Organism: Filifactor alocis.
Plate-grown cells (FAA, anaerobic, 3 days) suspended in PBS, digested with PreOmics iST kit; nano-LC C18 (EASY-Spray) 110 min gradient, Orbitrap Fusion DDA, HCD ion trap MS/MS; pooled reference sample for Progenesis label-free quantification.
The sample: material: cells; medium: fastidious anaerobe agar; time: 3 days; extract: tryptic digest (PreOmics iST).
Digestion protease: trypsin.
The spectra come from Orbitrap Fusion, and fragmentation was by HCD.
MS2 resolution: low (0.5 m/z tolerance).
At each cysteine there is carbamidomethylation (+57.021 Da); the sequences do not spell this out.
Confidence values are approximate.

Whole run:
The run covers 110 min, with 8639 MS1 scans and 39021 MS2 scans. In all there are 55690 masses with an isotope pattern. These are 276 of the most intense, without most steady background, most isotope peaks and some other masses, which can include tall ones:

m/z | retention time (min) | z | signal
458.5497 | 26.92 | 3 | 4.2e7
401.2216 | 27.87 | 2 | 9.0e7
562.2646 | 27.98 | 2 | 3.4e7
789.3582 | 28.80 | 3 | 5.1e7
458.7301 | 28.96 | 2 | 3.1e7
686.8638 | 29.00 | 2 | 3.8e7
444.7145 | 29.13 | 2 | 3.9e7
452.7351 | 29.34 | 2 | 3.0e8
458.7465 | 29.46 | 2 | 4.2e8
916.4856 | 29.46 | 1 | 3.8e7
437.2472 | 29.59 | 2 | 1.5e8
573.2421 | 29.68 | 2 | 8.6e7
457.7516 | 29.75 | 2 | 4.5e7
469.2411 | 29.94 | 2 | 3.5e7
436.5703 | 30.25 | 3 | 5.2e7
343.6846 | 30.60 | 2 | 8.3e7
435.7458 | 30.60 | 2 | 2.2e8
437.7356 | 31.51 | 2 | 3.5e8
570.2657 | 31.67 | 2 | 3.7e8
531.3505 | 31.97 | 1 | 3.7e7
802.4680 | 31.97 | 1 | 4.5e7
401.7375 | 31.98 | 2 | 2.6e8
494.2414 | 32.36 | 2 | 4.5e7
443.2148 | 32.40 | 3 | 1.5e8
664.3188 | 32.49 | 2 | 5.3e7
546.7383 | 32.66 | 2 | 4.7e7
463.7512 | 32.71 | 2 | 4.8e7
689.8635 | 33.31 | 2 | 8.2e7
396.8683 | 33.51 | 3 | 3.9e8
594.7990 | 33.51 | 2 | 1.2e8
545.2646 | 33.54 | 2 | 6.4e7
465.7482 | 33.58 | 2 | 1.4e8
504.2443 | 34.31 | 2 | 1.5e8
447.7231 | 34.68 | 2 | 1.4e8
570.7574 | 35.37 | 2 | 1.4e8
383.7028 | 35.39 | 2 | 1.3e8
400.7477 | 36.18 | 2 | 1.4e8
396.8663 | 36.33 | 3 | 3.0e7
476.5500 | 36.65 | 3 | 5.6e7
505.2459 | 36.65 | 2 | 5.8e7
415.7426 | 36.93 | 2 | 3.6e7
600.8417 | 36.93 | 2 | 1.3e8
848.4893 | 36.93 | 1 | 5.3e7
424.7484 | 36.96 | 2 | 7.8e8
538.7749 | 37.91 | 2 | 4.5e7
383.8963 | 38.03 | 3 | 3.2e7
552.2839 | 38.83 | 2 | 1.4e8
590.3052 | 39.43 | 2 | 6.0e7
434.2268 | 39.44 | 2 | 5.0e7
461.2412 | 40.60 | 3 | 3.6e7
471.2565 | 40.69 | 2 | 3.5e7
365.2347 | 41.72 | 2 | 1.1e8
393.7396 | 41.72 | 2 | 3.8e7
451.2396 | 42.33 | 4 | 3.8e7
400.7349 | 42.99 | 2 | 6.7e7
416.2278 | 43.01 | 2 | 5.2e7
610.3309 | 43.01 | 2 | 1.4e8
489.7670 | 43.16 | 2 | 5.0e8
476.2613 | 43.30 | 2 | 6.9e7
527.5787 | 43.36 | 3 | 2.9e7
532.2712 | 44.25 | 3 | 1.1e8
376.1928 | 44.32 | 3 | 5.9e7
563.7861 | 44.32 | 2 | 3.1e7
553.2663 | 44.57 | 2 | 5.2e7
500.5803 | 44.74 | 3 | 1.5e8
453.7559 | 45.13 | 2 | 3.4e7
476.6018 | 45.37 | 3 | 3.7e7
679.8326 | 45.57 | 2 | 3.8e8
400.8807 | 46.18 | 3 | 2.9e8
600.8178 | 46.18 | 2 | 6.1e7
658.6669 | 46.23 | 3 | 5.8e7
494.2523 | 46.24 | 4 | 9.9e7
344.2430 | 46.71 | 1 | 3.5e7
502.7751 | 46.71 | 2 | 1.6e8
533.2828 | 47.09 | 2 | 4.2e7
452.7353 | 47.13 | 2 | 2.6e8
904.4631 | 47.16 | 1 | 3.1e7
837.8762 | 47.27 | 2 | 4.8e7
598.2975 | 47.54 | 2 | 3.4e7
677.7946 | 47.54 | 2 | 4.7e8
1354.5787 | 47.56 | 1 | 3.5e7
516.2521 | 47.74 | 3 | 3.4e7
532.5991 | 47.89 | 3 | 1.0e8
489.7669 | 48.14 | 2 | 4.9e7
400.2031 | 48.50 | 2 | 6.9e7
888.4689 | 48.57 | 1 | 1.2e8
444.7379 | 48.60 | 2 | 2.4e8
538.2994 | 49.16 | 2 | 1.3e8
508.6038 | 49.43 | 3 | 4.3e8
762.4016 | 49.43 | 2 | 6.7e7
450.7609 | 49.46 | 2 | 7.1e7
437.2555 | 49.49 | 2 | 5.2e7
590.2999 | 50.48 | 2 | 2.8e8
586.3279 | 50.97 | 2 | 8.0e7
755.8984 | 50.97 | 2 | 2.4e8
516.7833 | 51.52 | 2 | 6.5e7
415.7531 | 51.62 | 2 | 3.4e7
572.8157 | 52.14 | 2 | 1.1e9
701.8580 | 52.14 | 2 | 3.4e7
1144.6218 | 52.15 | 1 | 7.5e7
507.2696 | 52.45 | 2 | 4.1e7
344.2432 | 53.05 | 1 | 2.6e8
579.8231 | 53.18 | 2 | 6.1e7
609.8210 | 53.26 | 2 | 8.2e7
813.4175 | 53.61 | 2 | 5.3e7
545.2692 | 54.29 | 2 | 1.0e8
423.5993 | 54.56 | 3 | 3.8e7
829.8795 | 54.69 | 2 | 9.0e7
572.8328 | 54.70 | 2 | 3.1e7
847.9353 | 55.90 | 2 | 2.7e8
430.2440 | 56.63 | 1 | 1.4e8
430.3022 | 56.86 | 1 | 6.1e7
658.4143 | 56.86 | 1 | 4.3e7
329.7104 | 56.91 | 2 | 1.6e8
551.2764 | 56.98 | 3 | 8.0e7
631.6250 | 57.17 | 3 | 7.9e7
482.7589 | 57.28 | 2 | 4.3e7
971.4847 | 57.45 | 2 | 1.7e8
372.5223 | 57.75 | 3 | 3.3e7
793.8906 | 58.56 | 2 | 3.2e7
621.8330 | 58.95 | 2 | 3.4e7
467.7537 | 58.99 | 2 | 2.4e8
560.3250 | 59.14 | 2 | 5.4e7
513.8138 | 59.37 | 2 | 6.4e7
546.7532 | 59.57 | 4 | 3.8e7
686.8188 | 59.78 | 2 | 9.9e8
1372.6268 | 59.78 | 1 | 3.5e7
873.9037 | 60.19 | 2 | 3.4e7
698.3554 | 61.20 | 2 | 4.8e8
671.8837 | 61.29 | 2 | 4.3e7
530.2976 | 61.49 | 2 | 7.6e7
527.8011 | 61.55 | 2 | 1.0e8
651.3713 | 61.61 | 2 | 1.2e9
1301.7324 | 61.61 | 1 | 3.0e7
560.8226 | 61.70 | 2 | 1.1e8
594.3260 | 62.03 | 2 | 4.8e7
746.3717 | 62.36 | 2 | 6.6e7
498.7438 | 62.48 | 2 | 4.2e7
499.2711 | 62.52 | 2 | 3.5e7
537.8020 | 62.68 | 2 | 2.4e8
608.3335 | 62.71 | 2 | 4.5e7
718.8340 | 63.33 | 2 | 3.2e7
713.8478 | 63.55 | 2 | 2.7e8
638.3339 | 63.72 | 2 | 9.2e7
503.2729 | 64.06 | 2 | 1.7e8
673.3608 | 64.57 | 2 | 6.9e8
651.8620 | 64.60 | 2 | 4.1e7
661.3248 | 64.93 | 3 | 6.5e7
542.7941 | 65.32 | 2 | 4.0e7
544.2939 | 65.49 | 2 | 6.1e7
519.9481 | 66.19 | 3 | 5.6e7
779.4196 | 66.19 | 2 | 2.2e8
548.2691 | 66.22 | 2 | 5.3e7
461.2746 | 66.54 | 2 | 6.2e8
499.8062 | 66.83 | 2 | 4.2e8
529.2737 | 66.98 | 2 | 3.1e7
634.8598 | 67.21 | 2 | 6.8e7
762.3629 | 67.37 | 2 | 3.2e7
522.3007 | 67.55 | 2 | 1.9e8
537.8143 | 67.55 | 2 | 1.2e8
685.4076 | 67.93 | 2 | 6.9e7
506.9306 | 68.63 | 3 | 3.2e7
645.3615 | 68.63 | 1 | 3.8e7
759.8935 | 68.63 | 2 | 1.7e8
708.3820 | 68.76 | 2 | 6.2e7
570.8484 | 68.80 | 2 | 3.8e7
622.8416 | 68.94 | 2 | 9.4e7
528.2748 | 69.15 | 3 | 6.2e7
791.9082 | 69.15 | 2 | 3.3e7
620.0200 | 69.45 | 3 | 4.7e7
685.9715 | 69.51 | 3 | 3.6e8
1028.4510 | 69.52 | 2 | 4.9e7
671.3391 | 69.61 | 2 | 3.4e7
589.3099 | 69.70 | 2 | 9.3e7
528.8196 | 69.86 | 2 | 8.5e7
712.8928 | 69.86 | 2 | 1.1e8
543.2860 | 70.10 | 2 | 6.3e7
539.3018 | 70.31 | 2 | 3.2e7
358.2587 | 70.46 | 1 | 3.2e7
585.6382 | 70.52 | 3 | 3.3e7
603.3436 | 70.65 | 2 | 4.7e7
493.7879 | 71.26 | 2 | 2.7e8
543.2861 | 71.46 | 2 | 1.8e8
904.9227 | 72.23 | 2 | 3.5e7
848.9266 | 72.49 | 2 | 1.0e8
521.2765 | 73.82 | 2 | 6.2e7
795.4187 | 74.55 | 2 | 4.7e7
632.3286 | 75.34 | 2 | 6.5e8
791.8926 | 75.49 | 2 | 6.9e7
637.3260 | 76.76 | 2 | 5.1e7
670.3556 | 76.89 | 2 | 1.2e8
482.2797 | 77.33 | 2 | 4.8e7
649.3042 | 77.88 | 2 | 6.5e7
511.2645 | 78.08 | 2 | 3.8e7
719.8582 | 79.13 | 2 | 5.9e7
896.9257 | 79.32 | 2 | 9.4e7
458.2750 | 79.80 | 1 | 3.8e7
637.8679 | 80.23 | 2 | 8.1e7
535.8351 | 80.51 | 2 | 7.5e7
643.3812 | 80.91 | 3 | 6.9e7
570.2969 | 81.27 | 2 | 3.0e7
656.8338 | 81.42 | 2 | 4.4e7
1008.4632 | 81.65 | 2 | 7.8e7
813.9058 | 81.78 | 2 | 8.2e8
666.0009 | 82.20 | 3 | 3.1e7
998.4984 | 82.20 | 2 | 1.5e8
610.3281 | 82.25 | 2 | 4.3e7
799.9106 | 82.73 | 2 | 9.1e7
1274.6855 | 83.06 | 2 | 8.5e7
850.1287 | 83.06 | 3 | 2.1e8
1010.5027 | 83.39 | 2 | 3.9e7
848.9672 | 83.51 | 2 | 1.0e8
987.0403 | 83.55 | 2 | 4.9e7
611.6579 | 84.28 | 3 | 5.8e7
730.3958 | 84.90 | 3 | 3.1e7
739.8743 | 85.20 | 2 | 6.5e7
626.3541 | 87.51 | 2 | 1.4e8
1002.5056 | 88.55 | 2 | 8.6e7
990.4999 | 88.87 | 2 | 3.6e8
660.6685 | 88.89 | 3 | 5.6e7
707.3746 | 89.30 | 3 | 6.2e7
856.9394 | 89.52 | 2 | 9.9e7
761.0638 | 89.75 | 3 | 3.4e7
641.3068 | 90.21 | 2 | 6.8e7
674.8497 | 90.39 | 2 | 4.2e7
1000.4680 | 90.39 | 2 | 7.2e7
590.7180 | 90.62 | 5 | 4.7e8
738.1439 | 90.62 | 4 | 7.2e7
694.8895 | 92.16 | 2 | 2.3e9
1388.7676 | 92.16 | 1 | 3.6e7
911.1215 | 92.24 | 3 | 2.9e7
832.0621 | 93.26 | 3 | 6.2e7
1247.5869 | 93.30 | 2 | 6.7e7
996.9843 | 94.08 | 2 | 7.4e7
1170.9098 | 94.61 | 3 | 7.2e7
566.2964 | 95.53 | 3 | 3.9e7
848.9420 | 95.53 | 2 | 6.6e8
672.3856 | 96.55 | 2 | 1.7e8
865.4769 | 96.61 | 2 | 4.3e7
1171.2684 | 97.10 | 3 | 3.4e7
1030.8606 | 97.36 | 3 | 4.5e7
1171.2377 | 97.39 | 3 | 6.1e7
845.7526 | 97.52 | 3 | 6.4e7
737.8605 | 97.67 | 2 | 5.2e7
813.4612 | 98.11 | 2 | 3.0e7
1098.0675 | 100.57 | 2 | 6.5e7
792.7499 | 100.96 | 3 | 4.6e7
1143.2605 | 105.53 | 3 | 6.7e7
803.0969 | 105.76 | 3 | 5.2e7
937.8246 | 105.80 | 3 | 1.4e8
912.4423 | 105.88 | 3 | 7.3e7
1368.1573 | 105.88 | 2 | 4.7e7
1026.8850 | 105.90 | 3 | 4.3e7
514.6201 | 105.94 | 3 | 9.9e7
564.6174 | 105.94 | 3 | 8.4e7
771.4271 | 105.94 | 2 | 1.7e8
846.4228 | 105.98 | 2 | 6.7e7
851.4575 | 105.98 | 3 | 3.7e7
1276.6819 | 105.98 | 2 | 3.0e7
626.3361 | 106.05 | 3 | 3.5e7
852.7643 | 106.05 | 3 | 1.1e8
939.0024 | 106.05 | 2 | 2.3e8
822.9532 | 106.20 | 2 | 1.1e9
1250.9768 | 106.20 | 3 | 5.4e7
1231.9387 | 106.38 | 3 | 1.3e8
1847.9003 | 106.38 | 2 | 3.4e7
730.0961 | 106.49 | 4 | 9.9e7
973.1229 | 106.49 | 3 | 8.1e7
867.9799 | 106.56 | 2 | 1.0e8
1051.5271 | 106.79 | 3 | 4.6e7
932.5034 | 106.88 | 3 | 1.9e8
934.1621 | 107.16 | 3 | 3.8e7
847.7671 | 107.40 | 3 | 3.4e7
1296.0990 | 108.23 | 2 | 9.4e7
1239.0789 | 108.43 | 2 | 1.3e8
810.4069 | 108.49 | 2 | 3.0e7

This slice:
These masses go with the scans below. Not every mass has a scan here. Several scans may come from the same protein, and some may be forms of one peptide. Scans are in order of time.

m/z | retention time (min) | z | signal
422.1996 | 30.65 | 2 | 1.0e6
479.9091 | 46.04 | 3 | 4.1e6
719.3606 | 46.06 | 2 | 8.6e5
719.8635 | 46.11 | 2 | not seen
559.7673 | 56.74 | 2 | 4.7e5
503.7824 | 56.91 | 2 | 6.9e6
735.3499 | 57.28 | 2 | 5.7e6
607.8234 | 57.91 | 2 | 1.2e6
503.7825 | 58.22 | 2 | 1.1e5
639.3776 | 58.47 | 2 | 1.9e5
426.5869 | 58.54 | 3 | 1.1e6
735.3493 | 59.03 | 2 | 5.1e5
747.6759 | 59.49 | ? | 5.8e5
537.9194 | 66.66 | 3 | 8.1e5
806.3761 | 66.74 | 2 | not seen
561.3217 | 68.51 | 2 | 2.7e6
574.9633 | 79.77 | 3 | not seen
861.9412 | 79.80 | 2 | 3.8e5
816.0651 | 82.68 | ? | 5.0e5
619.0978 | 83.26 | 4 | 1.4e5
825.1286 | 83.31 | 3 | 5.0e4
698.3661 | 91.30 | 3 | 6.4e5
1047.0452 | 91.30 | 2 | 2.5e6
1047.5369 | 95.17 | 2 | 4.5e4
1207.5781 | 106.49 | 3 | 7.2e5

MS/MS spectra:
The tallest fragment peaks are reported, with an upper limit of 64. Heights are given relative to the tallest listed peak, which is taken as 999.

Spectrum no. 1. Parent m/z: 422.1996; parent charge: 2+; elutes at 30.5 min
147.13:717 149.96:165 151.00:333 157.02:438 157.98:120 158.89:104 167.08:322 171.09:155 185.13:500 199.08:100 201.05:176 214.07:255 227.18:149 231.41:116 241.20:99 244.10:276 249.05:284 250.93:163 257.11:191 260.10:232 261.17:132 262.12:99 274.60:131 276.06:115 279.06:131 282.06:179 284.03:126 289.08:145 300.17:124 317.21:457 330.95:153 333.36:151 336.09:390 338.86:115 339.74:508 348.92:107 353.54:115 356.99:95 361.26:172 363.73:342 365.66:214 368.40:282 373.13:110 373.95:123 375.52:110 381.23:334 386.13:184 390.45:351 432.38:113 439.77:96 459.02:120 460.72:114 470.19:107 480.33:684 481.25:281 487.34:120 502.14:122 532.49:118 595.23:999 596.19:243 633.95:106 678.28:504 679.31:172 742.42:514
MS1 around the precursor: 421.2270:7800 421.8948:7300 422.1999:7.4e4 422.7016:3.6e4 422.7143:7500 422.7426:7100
Peak assignments: 147.13: y(1) +K | 260.10: y(2) +L | 317.21: y(3) +G | 480.33: y(4) +Y | 595.23: y(5) +D | 742.42: y(6) +M(ox) | 249.05: b(2) +TM(ox) | 300.17: y(3)-NH3 | 336.09: a(3) | 481.25: y(4) M+1 | 596.19: y(5) M+1
Plausible peptides:
1) TM(ox)DYGLK [very strong]
Source protein: Beta propeller domain protein (HMPREF0389_01149, D6GSR2)

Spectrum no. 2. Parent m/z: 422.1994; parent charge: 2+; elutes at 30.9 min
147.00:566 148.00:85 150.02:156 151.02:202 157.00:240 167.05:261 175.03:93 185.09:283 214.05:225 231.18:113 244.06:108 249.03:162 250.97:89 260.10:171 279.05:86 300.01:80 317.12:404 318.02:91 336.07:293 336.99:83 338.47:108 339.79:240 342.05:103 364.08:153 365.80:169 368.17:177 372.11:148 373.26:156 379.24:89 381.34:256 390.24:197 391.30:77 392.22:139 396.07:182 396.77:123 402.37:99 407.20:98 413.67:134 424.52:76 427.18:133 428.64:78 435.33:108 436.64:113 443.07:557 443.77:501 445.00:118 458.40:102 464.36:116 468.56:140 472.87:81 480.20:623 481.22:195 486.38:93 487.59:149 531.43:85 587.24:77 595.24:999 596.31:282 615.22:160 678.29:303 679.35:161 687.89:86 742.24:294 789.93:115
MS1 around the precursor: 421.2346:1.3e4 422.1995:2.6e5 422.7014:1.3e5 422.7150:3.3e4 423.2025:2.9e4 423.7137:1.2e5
Same precursor as scan 1 and at about the same time. Recurring here: scan 1's b(2), y(1), y(2), y(3), y(4), y(5) and y(6).
Peak assignments: 147.00: y(1) +K | 260.10: y(2) +L | 317.12: y(3) +G | 480.20: y(4) +Y | 595.24: y(5) +D | 742.24: y(6) +M(ox) | 249.03: b(2) +TM(ox) | 364.08: b(3) +D | 336.07: a(3) | 481.22: y(4) M+1 | 596.31: y(5) M+1
Plausible peptides:
1) TM(ox)DYGLK [very strong]
Source protein: Beta propeller domain protein (HMPREF0389_01149, D6GSR2)

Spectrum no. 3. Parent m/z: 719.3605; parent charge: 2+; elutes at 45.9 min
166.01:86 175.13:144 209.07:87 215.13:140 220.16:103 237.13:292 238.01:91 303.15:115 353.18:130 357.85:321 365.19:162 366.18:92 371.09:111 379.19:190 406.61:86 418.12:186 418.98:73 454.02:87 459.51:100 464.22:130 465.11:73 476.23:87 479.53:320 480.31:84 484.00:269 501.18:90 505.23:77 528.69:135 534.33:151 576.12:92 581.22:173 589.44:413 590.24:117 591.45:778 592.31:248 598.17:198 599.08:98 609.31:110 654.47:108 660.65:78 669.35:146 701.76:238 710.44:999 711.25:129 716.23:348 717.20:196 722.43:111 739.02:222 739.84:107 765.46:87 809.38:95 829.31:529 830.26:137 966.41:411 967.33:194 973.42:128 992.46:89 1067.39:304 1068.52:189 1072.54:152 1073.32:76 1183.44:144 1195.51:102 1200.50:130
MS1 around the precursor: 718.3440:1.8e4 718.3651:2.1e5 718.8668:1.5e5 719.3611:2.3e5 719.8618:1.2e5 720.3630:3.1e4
Peak assignments: 175.13: y(1) +R | 501.18: y(3) +YY | 716.23: y(5) +SQ | 829.31: y(6) +L | 966.41: y(7) +H | 1067.39: y(8) +T | 534.33: y(8)²⁺ | 1195.51: y(9) +Q | 598.17: y(9)²⁺ | 371.09: b(3) +ELQ | 609.31: b(5) +TH | 722.43: b(6) +L | 809.38: b(7) +S | 589.44: y(9)-H2O²⁺ | 353.18: b(3)-H2O | 454.02: b(4)-H2O | 215.13: a(2) | 484.00: y(7)²⁺ or y(3)-NH3 | 710.44: p-H2O²⁺ | 717.20: y(5) M+1 | 830.26: y(6) M+1 | 967.33: y(7) M+1 | 1068.52: y(8) M+1
Plausible peptides:
1) ELQTHLSQYYR [very strong]
Source protein: Beta propeller domain protein (HMPREF0389_01149, D6GSR2)

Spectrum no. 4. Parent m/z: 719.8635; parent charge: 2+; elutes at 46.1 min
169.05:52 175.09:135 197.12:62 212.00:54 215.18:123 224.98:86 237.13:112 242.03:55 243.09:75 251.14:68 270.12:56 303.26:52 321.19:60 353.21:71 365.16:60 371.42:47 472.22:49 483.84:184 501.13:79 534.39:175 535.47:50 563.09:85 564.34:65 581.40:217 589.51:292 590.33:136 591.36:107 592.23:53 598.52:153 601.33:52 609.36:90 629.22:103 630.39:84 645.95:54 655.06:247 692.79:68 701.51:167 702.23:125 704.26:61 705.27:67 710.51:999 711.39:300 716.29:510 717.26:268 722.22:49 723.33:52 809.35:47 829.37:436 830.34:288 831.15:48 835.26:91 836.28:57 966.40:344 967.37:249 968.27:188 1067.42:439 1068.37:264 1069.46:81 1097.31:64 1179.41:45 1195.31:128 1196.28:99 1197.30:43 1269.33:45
Peak assignments: 175.09: y(1) +R | 501.13: y(3) +YY | 629.22: y(4) +Q | 716.29: y(5) +S | 829.37: y(6) +L | 966.40: y(7) +H | 483.84: y(7)²⁺ | 1067.42: y(8) +T | 534.39: y(8)²⁺ | 598.52: y(9)²⁺ +Q | 655.06: y(10)²⁺ +L | 243.09: b(2) +EL | 472.22: b(4) +QT | 609.36: b(5) +H | 722.22: b(6) +L | 809.35: b(7) +S | 321.19: y(2)-NH3 | 224.98: b(2)-H2O | 353.21: b(3)-H2O | 704.26: b(6)-H2O | 705.27: b(6)-NH3 | 215.18: a(2) | 710.51: p-H2O²⁺ | 717.26: y(5) M+1 | 830.34: y(6) M+1 | 967.37: y(7) M+1 | 1068.37: y(8) M+1
Plausible peptides:
1) ELQTHLSQYYR selected as M+1 [very strong]
Source protein: Beta propeller domain protein (HMPREF0389_01149, D6GSR2)

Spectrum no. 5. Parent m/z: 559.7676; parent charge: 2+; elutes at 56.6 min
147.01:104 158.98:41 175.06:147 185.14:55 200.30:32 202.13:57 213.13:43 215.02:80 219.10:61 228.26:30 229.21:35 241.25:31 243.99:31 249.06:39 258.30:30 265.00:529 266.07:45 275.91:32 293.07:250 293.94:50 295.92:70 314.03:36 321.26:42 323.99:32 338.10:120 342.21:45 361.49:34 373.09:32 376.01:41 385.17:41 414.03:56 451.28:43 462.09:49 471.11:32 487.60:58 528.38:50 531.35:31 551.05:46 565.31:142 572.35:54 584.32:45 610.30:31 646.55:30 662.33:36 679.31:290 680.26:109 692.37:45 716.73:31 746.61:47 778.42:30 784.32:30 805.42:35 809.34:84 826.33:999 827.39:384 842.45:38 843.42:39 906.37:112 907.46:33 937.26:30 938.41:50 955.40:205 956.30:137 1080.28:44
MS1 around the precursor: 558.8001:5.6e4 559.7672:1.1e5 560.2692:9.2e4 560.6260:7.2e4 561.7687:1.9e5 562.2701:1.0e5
Peak assignments: 175.06: y(1) +R | 338.10: y(2) +Y | 451.28: y(3) +I | 565.31: y(4) +N | 679.31: y(5) +N | 826.33: y(6) +F | 955.40: y(7) +E | 293.07: b(2) +YE | 662.33: y(5)-NH3 | 809.34: y(6)-NH3 | 938.41: y(7)-NH3 | 265.00: a(2) | 680.26: y(5) M+1 | 827.39: y(6) M+1 | 956.30: y(7) M+1
Plausible peptides:
1) YEFNNIYR [very strong]
Source protein: CTP synthase (pyrG, D6GSP4)

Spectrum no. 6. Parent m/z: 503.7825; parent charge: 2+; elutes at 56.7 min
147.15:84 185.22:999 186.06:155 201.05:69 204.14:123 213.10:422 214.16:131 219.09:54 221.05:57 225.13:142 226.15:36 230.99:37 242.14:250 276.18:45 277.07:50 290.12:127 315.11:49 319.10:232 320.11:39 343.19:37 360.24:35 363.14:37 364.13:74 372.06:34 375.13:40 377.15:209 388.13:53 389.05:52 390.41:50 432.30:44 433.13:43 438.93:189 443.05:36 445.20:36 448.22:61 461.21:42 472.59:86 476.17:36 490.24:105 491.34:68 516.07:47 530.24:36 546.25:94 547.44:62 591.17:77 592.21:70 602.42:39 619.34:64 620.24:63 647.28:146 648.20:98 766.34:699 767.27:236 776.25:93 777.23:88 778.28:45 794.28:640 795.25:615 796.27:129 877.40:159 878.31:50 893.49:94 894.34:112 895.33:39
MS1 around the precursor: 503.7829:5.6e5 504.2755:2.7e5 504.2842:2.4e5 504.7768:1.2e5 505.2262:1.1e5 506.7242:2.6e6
Peak assignments: 147.15: y(1) +K | 204.14: y(2) +G | 319.10: y(3) +D | 432.30: y(4) +L | 546.25: y(5) +N | 647.28: y(6) +T | 794.28: y(7) +F | 893.49: y(8) +V | 213.10: b(2) +IV | 360.24: b(3) +F | 461.21: b(4) +T | 776.25: y(7)-H2O | 185.22: a(2)
Plausible peptides:
1) IVFTNLDGK [very strong]
Source protein: Beta propeller domain protein (HMPREF0389_01149, D6GSR2)

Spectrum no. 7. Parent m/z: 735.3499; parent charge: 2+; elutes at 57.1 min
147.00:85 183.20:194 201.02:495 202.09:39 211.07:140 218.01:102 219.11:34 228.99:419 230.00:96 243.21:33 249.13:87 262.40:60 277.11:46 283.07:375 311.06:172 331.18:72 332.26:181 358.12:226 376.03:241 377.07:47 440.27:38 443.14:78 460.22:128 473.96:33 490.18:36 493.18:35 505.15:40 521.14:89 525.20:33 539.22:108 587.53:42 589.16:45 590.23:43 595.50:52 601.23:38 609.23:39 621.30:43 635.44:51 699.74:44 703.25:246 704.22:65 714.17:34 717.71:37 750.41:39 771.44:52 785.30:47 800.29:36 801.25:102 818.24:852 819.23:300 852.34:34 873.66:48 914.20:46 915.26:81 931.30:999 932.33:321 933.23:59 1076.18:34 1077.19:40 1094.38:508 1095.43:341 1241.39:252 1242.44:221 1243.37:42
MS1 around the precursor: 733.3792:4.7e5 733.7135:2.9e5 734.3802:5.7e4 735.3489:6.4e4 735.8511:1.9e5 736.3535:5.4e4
Peak assignments: 147.00: y(1) +K | 218.01: y(2) +A | 332.26: y(3) +N | 460.22: y(4) +Q | 589.16: y(5) +E | 703.25: y(6) +N | 818.24: y(7) +D | 931.30: y(8) +L | 1094.38: y(9) +Y | 1241.39: y(10) +F | 621.30: y(10)²⁺ | 228.99: b(2) +EV | 376.03: b(3) +F | 539.22: b(4) +Y | 443.14: y(4)-NH3 | 800.29: y(7)-H2O | 801.25: y(7)-NH3 | 914.20: y(8)-NH3 | 211.07: b(2)-H2O | 358.12: b(3)-H2O | 521.14: b(4)-H2O | 201.02: a(2) | 377.07: b(3) M+1 | 704.22: y(6) M+1 | 819.23: y(7) M+1 | 932.33: y(8) M+1 | 1095.43: y(9) M+1 | 1242.44: y(10) M+1
Plausible peptides:
1) EVFYLDNEQNAK [very strong]
Source protein: Beta propeller domain protein (HMPREF0389_01149, D6GSR2)

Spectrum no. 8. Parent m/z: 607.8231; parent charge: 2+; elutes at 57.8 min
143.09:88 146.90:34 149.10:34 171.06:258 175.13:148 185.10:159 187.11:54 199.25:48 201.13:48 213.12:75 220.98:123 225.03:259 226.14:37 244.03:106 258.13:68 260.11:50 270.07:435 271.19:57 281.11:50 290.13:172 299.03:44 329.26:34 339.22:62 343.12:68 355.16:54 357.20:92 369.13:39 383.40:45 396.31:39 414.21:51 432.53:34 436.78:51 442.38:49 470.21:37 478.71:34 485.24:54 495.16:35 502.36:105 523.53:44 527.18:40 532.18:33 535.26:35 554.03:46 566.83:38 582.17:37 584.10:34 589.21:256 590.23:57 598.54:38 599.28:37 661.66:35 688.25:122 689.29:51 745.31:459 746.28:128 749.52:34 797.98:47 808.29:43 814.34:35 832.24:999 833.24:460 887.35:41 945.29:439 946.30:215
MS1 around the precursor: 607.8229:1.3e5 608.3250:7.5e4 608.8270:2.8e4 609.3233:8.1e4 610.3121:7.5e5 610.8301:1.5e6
Peak assignments: 175.13: y(1) +R | 290.13: y(2) +D | 502.36: y(4) +PD | 589.21: y(5) +S | 688.25: y(6) +V | 745.31: y(7) +G | 832.24: y(8) +S | 945.29: y(9) +I | 171.06: b(2) +GL | 270.07: b(3) +V | 470.21: b(5) +IS | 527.18: b(6) +G | 485.24: y(4)-NH3 | 814.34: y(8)-H2O | 143.09: a(2) | 355.16: a(4) | 590.23: y(5) M+1 | 689.29: y(6) M+1 | 746.28: y(7) M+1 | 833.24: y(8) M+1 | 946.30: y(9) M+1
Plausible peptides:
1) GLVISGVSPDDR [very strong]
Source protein: CTP synthase (pyrG, D6GSP4)

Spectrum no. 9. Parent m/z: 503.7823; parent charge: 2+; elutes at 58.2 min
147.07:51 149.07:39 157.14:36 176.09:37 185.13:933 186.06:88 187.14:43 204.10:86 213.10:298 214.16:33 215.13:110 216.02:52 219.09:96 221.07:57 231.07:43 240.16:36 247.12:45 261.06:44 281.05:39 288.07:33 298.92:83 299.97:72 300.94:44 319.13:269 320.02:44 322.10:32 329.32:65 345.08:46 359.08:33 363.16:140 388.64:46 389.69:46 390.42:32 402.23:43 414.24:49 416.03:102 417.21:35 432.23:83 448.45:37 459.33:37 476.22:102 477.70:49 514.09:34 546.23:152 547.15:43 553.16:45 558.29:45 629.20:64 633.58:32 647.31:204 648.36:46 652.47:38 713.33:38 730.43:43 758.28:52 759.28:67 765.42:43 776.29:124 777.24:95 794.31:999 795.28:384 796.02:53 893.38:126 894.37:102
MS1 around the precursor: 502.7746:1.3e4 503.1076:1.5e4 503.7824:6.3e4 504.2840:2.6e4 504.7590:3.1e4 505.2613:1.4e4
The same precursor as scan 6. The peaks in common include scan 6's y(1), y(2), y(3), y(4), y(5), y(6), y(7) and y(8).
Peak assignments: 147.07: y(1) +K | 204.10: y(2) +G | 319.13: y(3) +D | 432.23: y(4) +L | 546.23: y(5) +N | 647.31: y(6) +T | 794.31: y(7) +F | 893.38: y(8) +V | 213.10: b(2) +IV | 414.24: y(4)-H2O | 629.20: y(6)-H2O | 776.29: y(7)-H2O | 558.29: b(5)-NH3 | 185.13: a(2) | 547.15: y(5) M+1 | 648.36: y(6) M+1 | 795.28: y(7) M+1
Plausible peptides:
1) IVFTNLDGK [very strong]
Source protein: Beta propeller domain protein (HMPREF0389_01149, D6GSR2)

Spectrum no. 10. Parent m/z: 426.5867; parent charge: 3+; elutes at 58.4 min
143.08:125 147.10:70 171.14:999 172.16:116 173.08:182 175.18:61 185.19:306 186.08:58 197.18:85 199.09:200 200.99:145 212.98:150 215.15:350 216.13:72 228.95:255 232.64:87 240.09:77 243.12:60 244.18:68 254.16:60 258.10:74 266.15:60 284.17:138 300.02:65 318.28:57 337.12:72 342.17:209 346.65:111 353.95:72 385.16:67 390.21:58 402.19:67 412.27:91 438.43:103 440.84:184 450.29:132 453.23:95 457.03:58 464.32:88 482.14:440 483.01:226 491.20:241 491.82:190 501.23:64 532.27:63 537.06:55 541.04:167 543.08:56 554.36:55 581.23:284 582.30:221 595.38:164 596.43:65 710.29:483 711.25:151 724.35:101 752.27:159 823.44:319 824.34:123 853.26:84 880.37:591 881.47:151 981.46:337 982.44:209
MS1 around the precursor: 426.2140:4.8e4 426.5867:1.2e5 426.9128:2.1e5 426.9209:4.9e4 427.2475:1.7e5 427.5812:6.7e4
Peak assignments: 147.10: y(1) +K | 284.17: y(2) +H | 385.16: y(3) +T | 482.14: y(4) +P | 595.38: y(5) +I | 724.35: y(6) +E | 823.44: y(7) +V | 412.27: y(7)²⁺ | 212.98: b(2) +LV | 554.36: b(5) +EIV | 266.15: y(2)-H2O | 464.32: y(4)-H2O | 438.43: b(8)-H2O²⁺ | 185.19: a(2) | 342.17: b(3) or b(6)²⁺ | 596.43: y(5) M+1 | 824.34: y(7) M+1
Plausible peptides:
1) LVEIVEIPTHK [very strong]
Source protein: CTP synthase (pyrG, D6GSP4)

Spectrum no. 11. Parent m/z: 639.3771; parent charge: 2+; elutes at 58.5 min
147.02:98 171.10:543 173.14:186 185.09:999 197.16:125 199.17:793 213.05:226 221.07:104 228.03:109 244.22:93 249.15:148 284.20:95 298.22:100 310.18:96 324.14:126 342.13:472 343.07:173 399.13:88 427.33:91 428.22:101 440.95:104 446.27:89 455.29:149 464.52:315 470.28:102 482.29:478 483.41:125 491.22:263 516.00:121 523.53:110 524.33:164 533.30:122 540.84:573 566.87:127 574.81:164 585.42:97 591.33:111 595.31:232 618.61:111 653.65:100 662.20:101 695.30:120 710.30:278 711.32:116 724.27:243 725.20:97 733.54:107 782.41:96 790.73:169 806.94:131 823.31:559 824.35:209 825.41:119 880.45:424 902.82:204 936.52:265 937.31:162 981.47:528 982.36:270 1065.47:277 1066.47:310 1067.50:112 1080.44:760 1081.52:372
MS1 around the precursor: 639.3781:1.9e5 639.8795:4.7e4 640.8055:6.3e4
The same neutral mass as scan 10, at another charge and at about the same time. Shared peaks include that scan's b(2), y(1), y(2), y(4), y(5), y(6) and y(7).
Peak assignments: 147.02: y(1) +K | 284.20: y(2) +H | 482.29: y(4) +PT | 595.31: y(5) +I | 298.22: y(5)²⁺ | 724.27: y(6) +E | 823.31: y(7) +V | 936.52: y(8) +I | 1065.47: y(9) +E | 533.30: y(9)²⁺ | 213.05: b(2) +LV | 342.13: b(3) +E | 455.29: b(4) +I | 324.14: b(3)-H2O | 185.09: a(2) | 483.41: y(4) M+1 | 725.20: y(6) M+1 | 824.35: y(7) M+1
Plausible peptides:
1) LVEIVEIPTHK [very strong]
Source protein: CTP synthase (pyrG, D6GSP4)

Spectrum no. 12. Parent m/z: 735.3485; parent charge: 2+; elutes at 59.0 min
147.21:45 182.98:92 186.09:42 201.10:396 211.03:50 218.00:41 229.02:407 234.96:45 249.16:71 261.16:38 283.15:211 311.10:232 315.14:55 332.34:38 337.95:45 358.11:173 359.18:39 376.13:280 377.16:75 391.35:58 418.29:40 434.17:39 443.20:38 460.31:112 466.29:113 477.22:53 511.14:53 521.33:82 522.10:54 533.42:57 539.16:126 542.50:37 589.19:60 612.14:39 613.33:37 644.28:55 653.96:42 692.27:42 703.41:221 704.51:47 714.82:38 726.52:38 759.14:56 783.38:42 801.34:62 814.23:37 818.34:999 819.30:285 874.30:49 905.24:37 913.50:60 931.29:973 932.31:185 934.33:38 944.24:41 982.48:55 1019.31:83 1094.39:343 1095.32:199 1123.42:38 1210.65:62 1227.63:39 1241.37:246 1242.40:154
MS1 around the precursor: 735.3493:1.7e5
Same precursor as scan 7, but 2 min later. The peaks in common include that scan's y(2), y(4), y(5), y(6), y(7), y(8), y(9) and y(10).
Peak assignments: 147.21: y(1) +K | 218.00: y(2) +A | 460.31: y(4) +QN | 589.19: y(5) +E | 703.41: y(6) +N | 818.34: y(7) +D | 931.29: y(8) +L | 466.29: y(8)²⁺ | 1094.39: y(9) +Y | 1241.37: y(10) +F | 229.02: b(2) +EV | 376.13: b(3) +F | 539.16: b(4) +Y | 315.14: y(3)-NH3 | 443.20: y(4)-NH3 | 801.34: y(7)-NH3 | 913.50: y(8)-H2O | 211.03: b(2)-H2O | 358.11: b(3)-H2O | 521.33: b(4)-H2O | 201.10: a(2) | 511.14: a(4) | 359.18: b(3)-H2O M+1 | 377.16: b(3) M+1 | 704.51: y(6) M+1 | 819.30: y(7) M+1 | 932.31: y(8) M+1 | 1095.32: y(9) M+1 | 1242.40: y(10) M+1
Plausible peptides:
1) EVFYLDNEQNAK [very strong]
Source protein: Beta propeller domain protein (HMPREF0389_01149, D6GSR2)

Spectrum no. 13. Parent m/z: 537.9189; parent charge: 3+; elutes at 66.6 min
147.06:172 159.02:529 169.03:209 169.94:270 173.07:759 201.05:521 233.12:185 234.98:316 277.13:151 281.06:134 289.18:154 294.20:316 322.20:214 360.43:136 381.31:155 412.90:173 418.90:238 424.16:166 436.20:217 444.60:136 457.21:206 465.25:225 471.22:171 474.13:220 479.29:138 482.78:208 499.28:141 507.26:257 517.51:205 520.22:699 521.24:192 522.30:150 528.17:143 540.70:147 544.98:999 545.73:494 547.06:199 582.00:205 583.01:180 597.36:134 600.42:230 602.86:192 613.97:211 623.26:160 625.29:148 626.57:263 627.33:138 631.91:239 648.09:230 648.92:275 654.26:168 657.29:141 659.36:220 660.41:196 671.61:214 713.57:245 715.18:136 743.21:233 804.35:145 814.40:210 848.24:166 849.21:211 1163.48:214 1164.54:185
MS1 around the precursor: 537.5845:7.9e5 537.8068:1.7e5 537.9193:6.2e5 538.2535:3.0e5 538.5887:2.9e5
Peak assignments: 147.06: y(1) +K | 294.20: y(2) +F | 657.29: y(5) +HPE | 804.35: y(6) +F | 1163.48: y(9) +ACQ | 631.91: y(10)²⁺ +V | 713.57: y(11)²⁺ +Y | 277.13: y(2)-NH3 | 322.20: a(2) | 520.22: y(4) or b(4) | 547.06: y(8)²⁺ or b(8)²⁺ | 159.02: immonium W | 1164.54: y(9) M+1
Plausible peptides:
1) WYVACQFHPEFK [very strong]
Source protein: CTP synthase (pyrG, D6GSP4)

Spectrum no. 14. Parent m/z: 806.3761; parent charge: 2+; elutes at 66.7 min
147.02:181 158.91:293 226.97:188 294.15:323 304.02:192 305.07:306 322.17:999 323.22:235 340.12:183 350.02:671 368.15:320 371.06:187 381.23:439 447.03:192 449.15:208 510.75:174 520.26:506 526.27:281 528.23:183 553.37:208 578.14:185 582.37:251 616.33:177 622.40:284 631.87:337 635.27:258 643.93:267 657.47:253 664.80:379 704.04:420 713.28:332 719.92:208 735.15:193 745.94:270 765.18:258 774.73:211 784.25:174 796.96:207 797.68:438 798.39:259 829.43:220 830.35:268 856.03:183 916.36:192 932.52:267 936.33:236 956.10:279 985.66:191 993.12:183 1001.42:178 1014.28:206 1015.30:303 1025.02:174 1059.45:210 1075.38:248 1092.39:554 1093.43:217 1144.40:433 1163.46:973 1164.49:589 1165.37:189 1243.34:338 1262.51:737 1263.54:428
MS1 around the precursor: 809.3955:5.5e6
Same neutral mass as scan 13, at another charge and at about the same time. Recurring here: scan 13's y(1), y(2), y(9), y(10)²⁺ and y(11)²⁺.
Peak assignments: 147.02: y(1) +K | 294.15: y(2) +F | 932.52: y(7) | 1092.39: y(8) +C | 1163.46: y(9) +A | 582.37: y(9)²⁺ | 1262.51: y(10) +V | 631.87: y(10)²⁺ | 713.28: y(11)²⁺ +Y | 350.02: b(2) +WY | 449.15: b(3) +V | 322.17: a(2) | 520.26: y(4) or b(4) | 1075.38: b(8)-NH3 or y(8)-NH3 | 797.68: p-H2O²⁺ | 1093.43: y(8) M+1 | 1164.49: y(9) M+1 | 1263.54: y(10) M+1
Plausible peptides:
1) WYVACQFHPEFK [very strong]
Source protein: CTP synthase (pyrG, D6GSP4)

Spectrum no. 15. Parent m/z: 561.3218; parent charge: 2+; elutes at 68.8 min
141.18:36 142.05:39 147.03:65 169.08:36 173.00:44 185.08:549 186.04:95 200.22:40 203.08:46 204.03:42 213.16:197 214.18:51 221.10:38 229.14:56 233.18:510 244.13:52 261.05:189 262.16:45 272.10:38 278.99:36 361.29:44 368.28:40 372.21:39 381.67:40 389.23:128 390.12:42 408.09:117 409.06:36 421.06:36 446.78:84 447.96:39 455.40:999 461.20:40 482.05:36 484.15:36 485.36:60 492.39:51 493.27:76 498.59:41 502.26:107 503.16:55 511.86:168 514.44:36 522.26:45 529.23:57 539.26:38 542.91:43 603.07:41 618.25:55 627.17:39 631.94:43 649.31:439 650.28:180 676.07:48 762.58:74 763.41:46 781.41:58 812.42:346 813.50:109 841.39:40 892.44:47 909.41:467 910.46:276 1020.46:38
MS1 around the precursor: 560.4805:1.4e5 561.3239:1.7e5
Peak assignments: 147.03: y(1) +K | 389.23: y(3) +NQ | 502.26: y(4) +L | 649.31: y(5) +F | 812.42: y(6) +Y | 909.41: y(7) +P | 455.40: y(7)²⁺ | 511.86: y(8)²⁺ +L | 213.16: b(2) +VL | 372.21: y(3)-NH3 | 892.44: y(7)-NH3 | 185.08: a(2) | 390.12: y(3) M+1 | 650.28: y(5) M+1 | 813.50: y(6) M+1 | 910.46: y(7) M+1
Plausible peptides:
1) VLPYFLNQK [strong]
2) VLPYFLQNK [very weak]
The order of two neighbouring residues is in doubt.
Source protein: Beta propeller domain protein (HMPREF0389_01149, D6GSR2)

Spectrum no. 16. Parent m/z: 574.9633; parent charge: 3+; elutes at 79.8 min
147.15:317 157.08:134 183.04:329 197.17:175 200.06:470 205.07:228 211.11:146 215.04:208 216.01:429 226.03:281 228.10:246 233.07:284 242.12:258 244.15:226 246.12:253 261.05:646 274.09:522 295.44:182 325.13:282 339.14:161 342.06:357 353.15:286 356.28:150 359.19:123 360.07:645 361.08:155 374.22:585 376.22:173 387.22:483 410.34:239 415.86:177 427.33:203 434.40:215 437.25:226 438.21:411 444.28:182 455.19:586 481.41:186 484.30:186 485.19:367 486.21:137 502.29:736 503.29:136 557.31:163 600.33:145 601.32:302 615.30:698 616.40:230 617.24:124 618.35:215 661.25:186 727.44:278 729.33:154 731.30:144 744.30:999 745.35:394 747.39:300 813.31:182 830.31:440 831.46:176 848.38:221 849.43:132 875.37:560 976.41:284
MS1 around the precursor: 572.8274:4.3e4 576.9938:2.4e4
Peak assignments: 147.15: y(1) +K | 261.05: y(2) +N | 374.22: y(3) +L | 502.29: y(4) +Q | 615.30: y(5) +I | 744.30: y(6) +E | 875.37: y(7) +M | 438.21: y(7)²⁺ | 976.41: y(8) +T | 228.10: b(2) +QV | 342.06: b(3) +N | 455.19: b(4) +I | 618.35: b(5) +Y | 747.39: b(6) +E | 848.38: b(7) +T | 325.13: b(3)-NH3 | 437.25: b(4)-H2O | 600.33: b(5)-H2O | 729.33: b(6)-H2O | 415.86: b(7)-H2O²⁺ | 200.06: a(2) | 503.29: y(4) M+1 | 616.40: y(5) M+1 | 745.35: y(6) M+1 | 849.43: b(7) M+1
Plausible peptides:
1) QVNIYETMEIQLNK [very strong]
Source protein: Beta propeller domain protein (HMPREF0389_01149, D6GSR2)

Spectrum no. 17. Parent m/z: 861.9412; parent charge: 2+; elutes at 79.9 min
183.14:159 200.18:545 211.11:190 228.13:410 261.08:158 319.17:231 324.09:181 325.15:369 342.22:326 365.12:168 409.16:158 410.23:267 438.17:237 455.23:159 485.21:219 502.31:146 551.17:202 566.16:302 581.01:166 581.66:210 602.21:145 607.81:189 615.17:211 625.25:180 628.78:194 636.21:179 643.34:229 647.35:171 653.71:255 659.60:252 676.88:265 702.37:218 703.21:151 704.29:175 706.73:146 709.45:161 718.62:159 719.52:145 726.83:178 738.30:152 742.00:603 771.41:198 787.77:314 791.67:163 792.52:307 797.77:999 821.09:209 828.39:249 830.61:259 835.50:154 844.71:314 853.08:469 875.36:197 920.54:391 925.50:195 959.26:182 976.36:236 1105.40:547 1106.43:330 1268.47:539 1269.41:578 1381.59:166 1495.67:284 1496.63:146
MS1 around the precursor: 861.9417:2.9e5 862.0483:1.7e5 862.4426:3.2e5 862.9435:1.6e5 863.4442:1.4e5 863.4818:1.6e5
The same neutral mass as scan 16, at another charge and at about the same time. Recurring here: scan 16's b(2), b(3), b(4), y(2), y(4), y(5), y(7) and y(8).
Peak assignments: 261.08: y(2) +NK | 502.31: y(4) +QL | 615.17: y(5) +I | 875.36: y(7) +ME | 976.36: y(8) +T | 1105.40: y(9) +E | 1268.47: y(10) +Y | 1381.59: y(11) +I | 1495.67: y(12) +N | 797.77: y(13)²⁺ +V | 228.13: b(2) +QV | 342.22: b(3) +N | 455.23: b(4) +I | 485.21: y(4)-NH3 | 211.11: b(2)-NH3 | 324.09: b(3)-H2O | 325.15: b(3)-NH3 | 200.18: a(2) | 438.17: b(4)-NH3 or y(7)²⁺ | 853.08: p-H2O²⁺ | 1106.43: y(9) M+1 | 1496.63: y(12) M+1
Plausible peptides:
1) QVNIYETMEIQLNK [very strong]
Source protein: Beta propeller domain protein (HMPREF0389_01149, D6GSR2)

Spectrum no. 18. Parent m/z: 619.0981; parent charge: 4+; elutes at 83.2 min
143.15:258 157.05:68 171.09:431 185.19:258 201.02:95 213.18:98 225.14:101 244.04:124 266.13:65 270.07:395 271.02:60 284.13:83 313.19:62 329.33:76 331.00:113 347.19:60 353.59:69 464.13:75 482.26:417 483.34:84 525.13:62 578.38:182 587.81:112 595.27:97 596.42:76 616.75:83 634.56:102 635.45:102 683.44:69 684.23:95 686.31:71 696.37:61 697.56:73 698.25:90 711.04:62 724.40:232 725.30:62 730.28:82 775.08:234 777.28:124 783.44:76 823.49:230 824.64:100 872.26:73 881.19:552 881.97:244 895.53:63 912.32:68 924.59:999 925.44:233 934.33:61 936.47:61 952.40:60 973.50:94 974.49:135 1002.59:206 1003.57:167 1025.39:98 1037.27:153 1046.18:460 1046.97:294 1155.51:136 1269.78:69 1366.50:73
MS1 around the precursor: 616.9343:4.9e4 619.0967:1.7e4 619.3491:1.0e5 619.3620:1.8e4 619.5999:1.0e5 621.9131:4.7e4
Against scan 11, the neutral mass is about 1195.62 Da heavier. The peaks in common include scan 11's y(2), y(4), y(5), y(6), y(7) and y(8).
Peak assignments: 284.13: y(2) +HK | 482.26: y(4) +PT | 595.27: y(5) +I | 724.40: y(6) +E | 823.49: y(7) +V | 936.47: y(8) +I | 775.08: y(13)²⁺ | 881.19: y(15)²⁺ +PD | 587.81: y(15)³⁺ | 924.59: y(16)²⁺ +S | 616.75: y(16)³⁺ | 974.49: y(17)²⁺ +V | 1002.59: y(18)²⁺ +G | 1046.18: y(19)²⁺ +S | 171.09: b(2) +GL | 270.07: b(3) +V | 266.13: y(2)-H2O | 578.38: y(5)-NH3 | 1037.27: y(19)-H2O²⁺ | 143.15: a(2) | 483.34: y(4) M+1 | 725.30: y(6) M+1 | 824.64: y(7) M+1
Plausible peptides:
1) GLVISGVSPDDRLVEIVEIPTHK [very strong]
Source protein: CTP synthase (pyrG, D6GSP4)

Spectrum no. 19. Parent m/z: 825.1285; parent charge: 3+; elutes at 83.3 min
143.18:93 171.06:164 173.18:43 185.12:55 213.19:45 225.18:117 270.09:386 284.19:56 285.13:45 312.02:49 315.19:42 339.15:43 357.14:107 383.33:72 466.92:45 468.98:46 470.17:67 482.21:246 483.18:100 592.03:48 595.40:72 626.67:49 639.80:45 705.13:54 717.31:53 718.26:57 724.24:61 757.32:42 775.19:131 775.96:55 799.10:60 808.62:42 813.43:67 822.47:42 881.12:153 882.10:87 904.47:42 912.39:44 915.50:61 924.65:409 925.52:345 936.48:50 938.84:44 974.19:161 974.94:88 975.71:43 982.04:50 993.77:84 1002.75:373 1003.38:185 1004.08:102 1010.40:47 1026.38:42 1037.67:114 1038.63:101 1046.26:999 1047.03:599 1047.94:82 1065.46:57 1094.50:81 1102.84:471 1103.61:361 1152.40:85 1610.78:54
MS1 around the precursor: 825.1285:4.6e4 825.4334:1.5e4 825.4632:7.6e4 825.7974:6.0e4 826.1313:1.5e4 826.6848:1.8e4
The same neutral mass as scan 18, in a different charge state and at about the same time. Shared peaks include scan 18's y(6), y(8), y(13)²⁺, y(15)²⁺, y(16)²⁺, y(17)²⁺, y(18)²⁺ and y(19)²⁺.
Peak assignments: 284.19: y(2) +HK | 482.21: y(4) +PT | 595.40: y(5) +I | 724.24: y(6) +E | 936.48: y(8) +IV | 468.98: y(8)²⁺ | 1065.46: y(9) +E | 717.31: y(12)²⁺ +RLV | 775.19: y(13)²⁺ +D | 881.12: y(15)²⁺ +PD | 924.65: y(16)²⁺ +S | 974.19: y(17)²⁺ +V | 1002.75: y(18)²⁺ +G | 1046.26: y(19)²⁺ +S | 1102.84: y(20)²⁺ +I | 1152.40: y(21)²⁺ +V | 171.06: b(2) +GL | 270.09: b(3) +V | 383.33: b(4) +I | 470.17: b(5) +S | 357.14: b(8)²⁺ +GVS | 705.13: b(14)²⁺ | 915.50: y(16)-H2O²⁺ | 993.77: y(18)-H2O²⁺ | 483.18: y(4) M+1
Plausible peptides:
1) GLVISGVSPDDRLVEIVEIPTHK [very strong]
Source protein: CTP synthase (pyrG, D6GSP4)

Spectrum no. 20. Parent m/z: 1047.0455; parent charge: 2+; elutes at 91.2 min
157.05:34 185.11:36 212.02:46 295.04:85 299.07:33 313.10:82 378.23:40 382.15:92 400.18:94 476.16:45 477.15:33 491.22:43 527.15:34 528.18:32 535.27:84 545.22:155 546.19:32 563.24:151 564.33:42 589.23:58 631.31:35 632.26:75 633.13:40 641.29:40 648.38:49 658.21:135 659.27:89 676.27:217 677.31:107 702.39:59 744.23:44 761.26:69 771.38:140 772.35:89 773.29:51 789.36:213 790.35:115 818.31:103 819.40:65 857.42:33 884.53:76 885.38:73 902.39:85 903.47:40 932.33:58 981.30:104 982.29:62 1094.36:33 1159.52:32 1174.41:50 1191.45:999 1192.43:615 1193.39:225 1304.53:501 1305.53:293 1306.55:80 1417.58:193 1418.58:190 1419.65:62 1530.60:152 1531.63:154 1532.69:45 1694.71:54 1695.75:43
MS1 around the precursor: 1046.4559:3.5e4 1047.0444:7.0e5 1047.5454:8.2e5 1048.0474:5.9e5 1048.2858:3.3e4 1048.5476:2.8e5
Peak assignments: 632.26: y(5) | 818.31: y(7) +GE | 981.30: y(8) +Y | 1191.45: y(10) +PL | 1304.53: y(11) +L | 1417.58: y(12) +I | 1530.60: y(13) +L | 185.11: b(2) +SP | 299.07: b(3) +N | 400.18: b(4) +T | 563.24: b(5) +Y | 676.27: b(6) +L | 789.36: b(7) +I | 902.39: b(8) +L | 744.23: y(6)-NH3 | 1174.41: y(10)-NH3 | 382.15: b(4)-H2O | 545.22: b(5)-H2O | 658.21: b(6)-H2O | 771.38: b(7)-H2O | 884.53: b(8)-H2O | 157.05: a(2) | 535.27: a(5) | 648.38: a(6) | 564.33: b(5) M+1 | 633.13: y(5) M+1 | 677.31: b(6) M+1 | 790.35: b(7) M+1 | 819.40: y(7) M+1 | 903.47: b(8) M+1 | 1192.43: y(10) M+1 | 1305.53: y(11) M+1 | 1418.58: y(12) M+1 | 1531.63: y(13) M+1
Plausible peptides:
1) SPNTYLILPLYGENEEIK [very strong]
Source protein: Beta propeller domain protein (HMPREF0389_01149, D6GSR2)

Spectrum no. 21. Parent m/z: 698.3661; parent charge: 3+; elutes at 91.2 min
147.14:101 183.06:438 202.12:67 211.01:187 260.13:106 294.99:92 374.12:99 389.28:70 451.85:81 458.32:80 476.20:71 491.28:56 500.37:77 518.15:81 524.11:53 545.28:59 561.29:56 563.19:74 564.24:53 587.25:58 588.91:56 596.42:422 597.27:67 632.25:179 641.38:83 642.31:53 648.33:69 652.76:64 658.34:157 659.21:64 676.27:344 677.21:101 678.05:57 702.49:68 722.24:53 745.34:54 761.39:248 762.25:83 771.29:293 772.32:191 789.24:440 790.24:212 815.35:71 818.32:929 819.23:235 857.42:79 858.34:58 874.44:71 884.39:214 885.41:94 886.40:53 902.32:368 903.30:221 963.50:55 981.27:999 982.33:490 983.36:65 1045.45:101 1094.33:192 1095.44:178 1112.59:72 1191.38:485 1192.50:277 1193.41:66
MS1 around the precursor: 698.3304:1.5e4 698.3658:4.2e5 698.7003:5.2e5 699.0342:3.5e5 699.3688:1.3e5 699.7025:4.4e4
Same neutral mass as scan 20, in a different charge state and at about the same time. The peaks in common include that scan's b(5), b(6), b(7), b(8), y(5), y(7), y(8) and y(10).
Peak assignments: 147.14: y(1) +K | 260.13: y(2) +I | 389.28: y(3) +E | 518.15: y(4) +E | 632.25: y(5) +N | 761.39: y(6) +E | 818.32: y(7) +G | 981.27: y(8) +Y | 1094.33: y(9) +L | 1191.38: y(10) +P | 596.42: y(10)²⁺ | 652.76: y(11)²⁺ +L | 563.19: b(5) | 676.27: b(6) +L | 789.24: b(7) +I | 902.32: b(8) +L | 451.85: b(8)²⁺ | 1112.59: b(10) +PL | 587.25: y(10)-H2O²⁺ | 771.29: b(7)-H2O | 884.39: b(8)-H2O | 722.24: b(13)-H2O²⁺ | 874.44: a(8) | 677.21: b(6) M+1 | 762.25: y(6) M+1 | 790.24: b(7) M+1 | 819.23: y(7) M+1 | 885.41: b(8)-H2O M+1 | 903.30: b(8) M+1 | 982.33: y(8) M+1 | 1192.50: y(10) M+1
Plausible peptides:
1) SPNTYLILPLYGENEEIK [very strong]
Source protein: Beta propeller domain protein (HMPREF0389_01149, D6GSR2)

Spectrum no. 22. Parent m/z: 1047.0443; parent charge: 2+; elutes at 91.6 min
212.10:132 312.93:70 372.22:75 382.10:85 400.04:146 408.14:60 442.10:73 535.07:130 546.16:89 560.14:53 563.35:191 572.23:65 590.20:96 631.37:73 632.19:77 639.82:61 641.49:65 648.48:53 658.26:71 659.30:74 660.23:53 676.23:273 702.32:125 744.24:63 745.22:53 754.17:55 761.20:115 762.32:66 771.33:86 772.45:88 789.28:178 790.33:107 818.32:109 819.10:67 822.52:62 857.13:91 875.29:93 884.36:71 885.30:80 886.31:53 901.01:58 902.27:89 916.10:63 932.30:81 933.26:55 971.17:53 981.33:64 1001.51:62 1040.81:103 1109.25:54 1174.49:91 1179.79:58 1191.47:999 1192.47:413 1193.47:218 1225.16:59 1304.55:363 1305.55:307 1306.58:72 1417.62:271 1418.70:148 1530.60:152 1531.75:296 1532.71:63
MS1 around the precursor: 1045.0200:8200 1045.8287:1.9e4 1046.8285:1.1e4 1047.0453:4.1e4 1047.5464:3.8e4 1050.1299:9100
The same precursor as scan 20 and at about the same time. Shared peaks include scan 20's b(8), y(5), y(7), y(8), y(10), y(11), y(12) and y(13).
Peak assignments: 632.19: y(5) | 761.20: y(6) +E | 818.32: y(7) +G | 981.33: y(8) +Y | 1191.47: y(10) +PL | 1304.55: y(11) +L | 1417.62: y(12) +I | 1530.60: y(13) +L | 400.04: b(4) | 676.23: b(6) +YL | 789.28: b(7) +I | 902.27: b(8) +L | 744.24: y(6)-NH3 | 1174.49: y(10)-NH3 | 382.10: b(4)-H2O | 546.16: b(5)-NH3 | 658.26: b(6)-H2O | 659.30: b(6)-NH3 | 771.33: b(7)-H2O | 884.36: b(8)-H2O | 885.30: b(8)-NH3 | 535.07: a(5) | 762.32: y(6) M+1 | 790.33: b(7) M+1 | 886.31: b(8)-NH3 M+1 | 1192.47: y(10) M+1 | 1305.55: y(11) M+1 | 1418.70: y(12) M+1
Plausible peptides:
1) SPNTYLILPLYGENEEIK [very strong]
Source protein: Beta propeller domain protein (HMPREF0389_01149, D6GSR2)

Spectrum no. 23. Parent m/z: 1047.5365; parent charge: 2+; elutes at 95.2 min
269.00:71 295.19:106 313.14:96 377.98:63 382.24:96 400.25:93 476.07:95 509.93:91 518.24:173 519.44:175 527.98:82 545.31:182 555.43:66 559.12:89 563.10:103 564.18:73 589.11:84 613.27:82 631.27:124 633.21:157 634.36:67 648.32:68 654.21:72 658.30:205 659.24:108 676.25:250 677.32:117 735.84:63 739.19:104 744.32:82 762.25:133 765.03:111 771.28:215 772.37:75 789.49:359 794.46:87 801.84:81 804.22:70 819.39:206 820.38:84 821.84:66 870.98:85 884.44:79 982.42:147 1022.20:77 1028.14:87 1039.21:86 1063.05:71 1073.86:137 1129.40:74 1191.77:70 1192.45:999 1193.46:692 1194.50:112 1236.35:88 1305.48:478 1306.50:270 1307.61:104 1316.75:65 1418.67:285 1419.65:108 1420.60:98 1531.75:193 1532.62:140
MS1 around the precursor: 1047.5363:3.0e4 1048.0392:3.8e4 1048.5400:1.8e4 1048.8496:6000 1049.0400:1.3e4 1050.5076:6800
Compared with scan 21, this peptide measures about 0.98 Da heavier. The peaks in common include that scan's b(5), b(6), b(7) and y(4).
Peak assignments: 518.24: y(4) | 633.21: y(5) +N(deam) | 762.25: y(6) +E | 819.39: y(7) +G | 982.42: y(8) +Y | 1192.45: y(10) +PL | 1305.48: y(11) +L | 1418.67: y(12) +I | 1531.75: y(13) +L | 400.25: b(4) | 563.10: b(5) +Y | 676.25: b(6) +L | 789.49: b(7) +I | 744.32: y(6)-H2O | 382.24: b(4)-H2O | 545.31: b(5)-H2O | 658.30: b(6)-H2O | 771.28: b(7)-H2O | 884.44: b(8)-H2O | 648.32: a(6) | 634.36: y(5) M+1 | 677.32: b(6) M+1 | 820.38: y(7) M+1 | 1193.46: y(10) M+1 | 1306.50: y(11) M+1 | 1419.65: y(12) M+1 | 1532.62: y(13) M+1
Plausible peptides:
1) SPNTYLILPLYGEN(deam)EEIK [strong]
Source protein: Beta propeller domain protein (HMPREF0389_01149, D6GSR2)

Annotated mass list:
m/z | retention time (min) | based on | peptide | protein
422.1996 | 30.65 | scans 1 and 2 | TM(ox)DYGLK | Beta propeller domain protein (D6GSR2)
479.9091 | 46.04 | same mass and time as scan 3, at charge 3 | ELQTHLSQYYR | Beta propeller domain protein (D6GSR2)
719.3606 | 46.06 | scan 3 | ELQTHLSQYYR | Beta propeller domain protein (D6GSR2)
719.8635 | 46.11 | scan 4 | ELQTHLSQYYR selected as M+1 | Beta propeller domain protein (D6GSR2)
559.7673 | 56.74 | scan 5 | YEFNNIYR | pyrG
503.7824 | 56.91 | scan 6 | IVFTNLDGK | Beta propeller domain protein (D6GSR2)
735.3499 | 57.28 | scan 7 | EVFYLDNEQNAK | Beta propeller domain protein (D6GSR2)
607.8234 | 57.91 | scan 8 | GLVISGVSPDDR | pyrG
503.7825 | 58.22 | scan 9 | IVFTNLDGK | Beta propeller domain protein (D6GSR2)
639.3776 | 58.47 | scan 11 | LVEIVEIPTHK | pyrG
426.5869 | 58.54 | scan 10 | LVEIVEIPTHK | pyrG
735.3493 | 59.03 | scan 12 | EVFYLDNEQNAK | Beta propeller domain protein (D6GSR2)
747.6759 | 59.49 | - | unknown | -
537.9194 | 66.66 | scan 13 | WYVACQFHPEFK | pyrG
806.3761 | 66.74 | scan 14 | WYVACQFHPEFK | pyrG
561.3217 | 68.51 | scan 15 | VLPYFLNQK | Beta propeller domain protein (D6GSR2)
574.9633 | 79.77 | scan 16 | QVNIYETMEIQLNK | Beta propeller domain protein (D6GSR2)
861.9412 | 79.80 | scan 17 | QVNIYETMEIQLNK | Beta propeller domain protein (D6GSR2)
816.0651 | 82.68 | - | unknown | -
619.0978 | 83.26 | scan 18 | GLVISGVSPDDRLVEIVEIPTHK | pyrG
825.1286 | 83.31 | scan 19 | GLVISGVSPDDRLVEIVEIPTHK | pyrG
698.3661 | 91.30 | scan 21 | SPNTYLILPLYGENEEIK | Beta propeller domain protein (D6GSR2)
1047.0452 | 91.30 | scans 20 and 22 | SPNTYLILPLYGENEEIK | Beta propeller domain protein (D6GSR2)
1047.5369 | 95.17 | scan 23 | SPNTYLILPLYGEN(deam)EEIK | Beta propeller domain protein (D6GSR2)
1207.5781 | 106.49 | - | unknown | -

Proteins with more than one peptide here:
- Scans 1, 2, 3, 4, 6, 7, 9, 12, 15, 16, 17, 20, 21, 22 and 23: 7 peptides of Beta propeller domain protein (HMPREF0389_01149, D6GSR2). These scans cover residues 35-48, 57-92 and 109-138 of its 713 residues.
- Scans 5, 8, 10, 11, 13, 14, 18 and 19: 5 peptides of CTP synthase (pyrG, D6GSP4). These scans cover residues 465-472 and 479-513 of its 533 residues.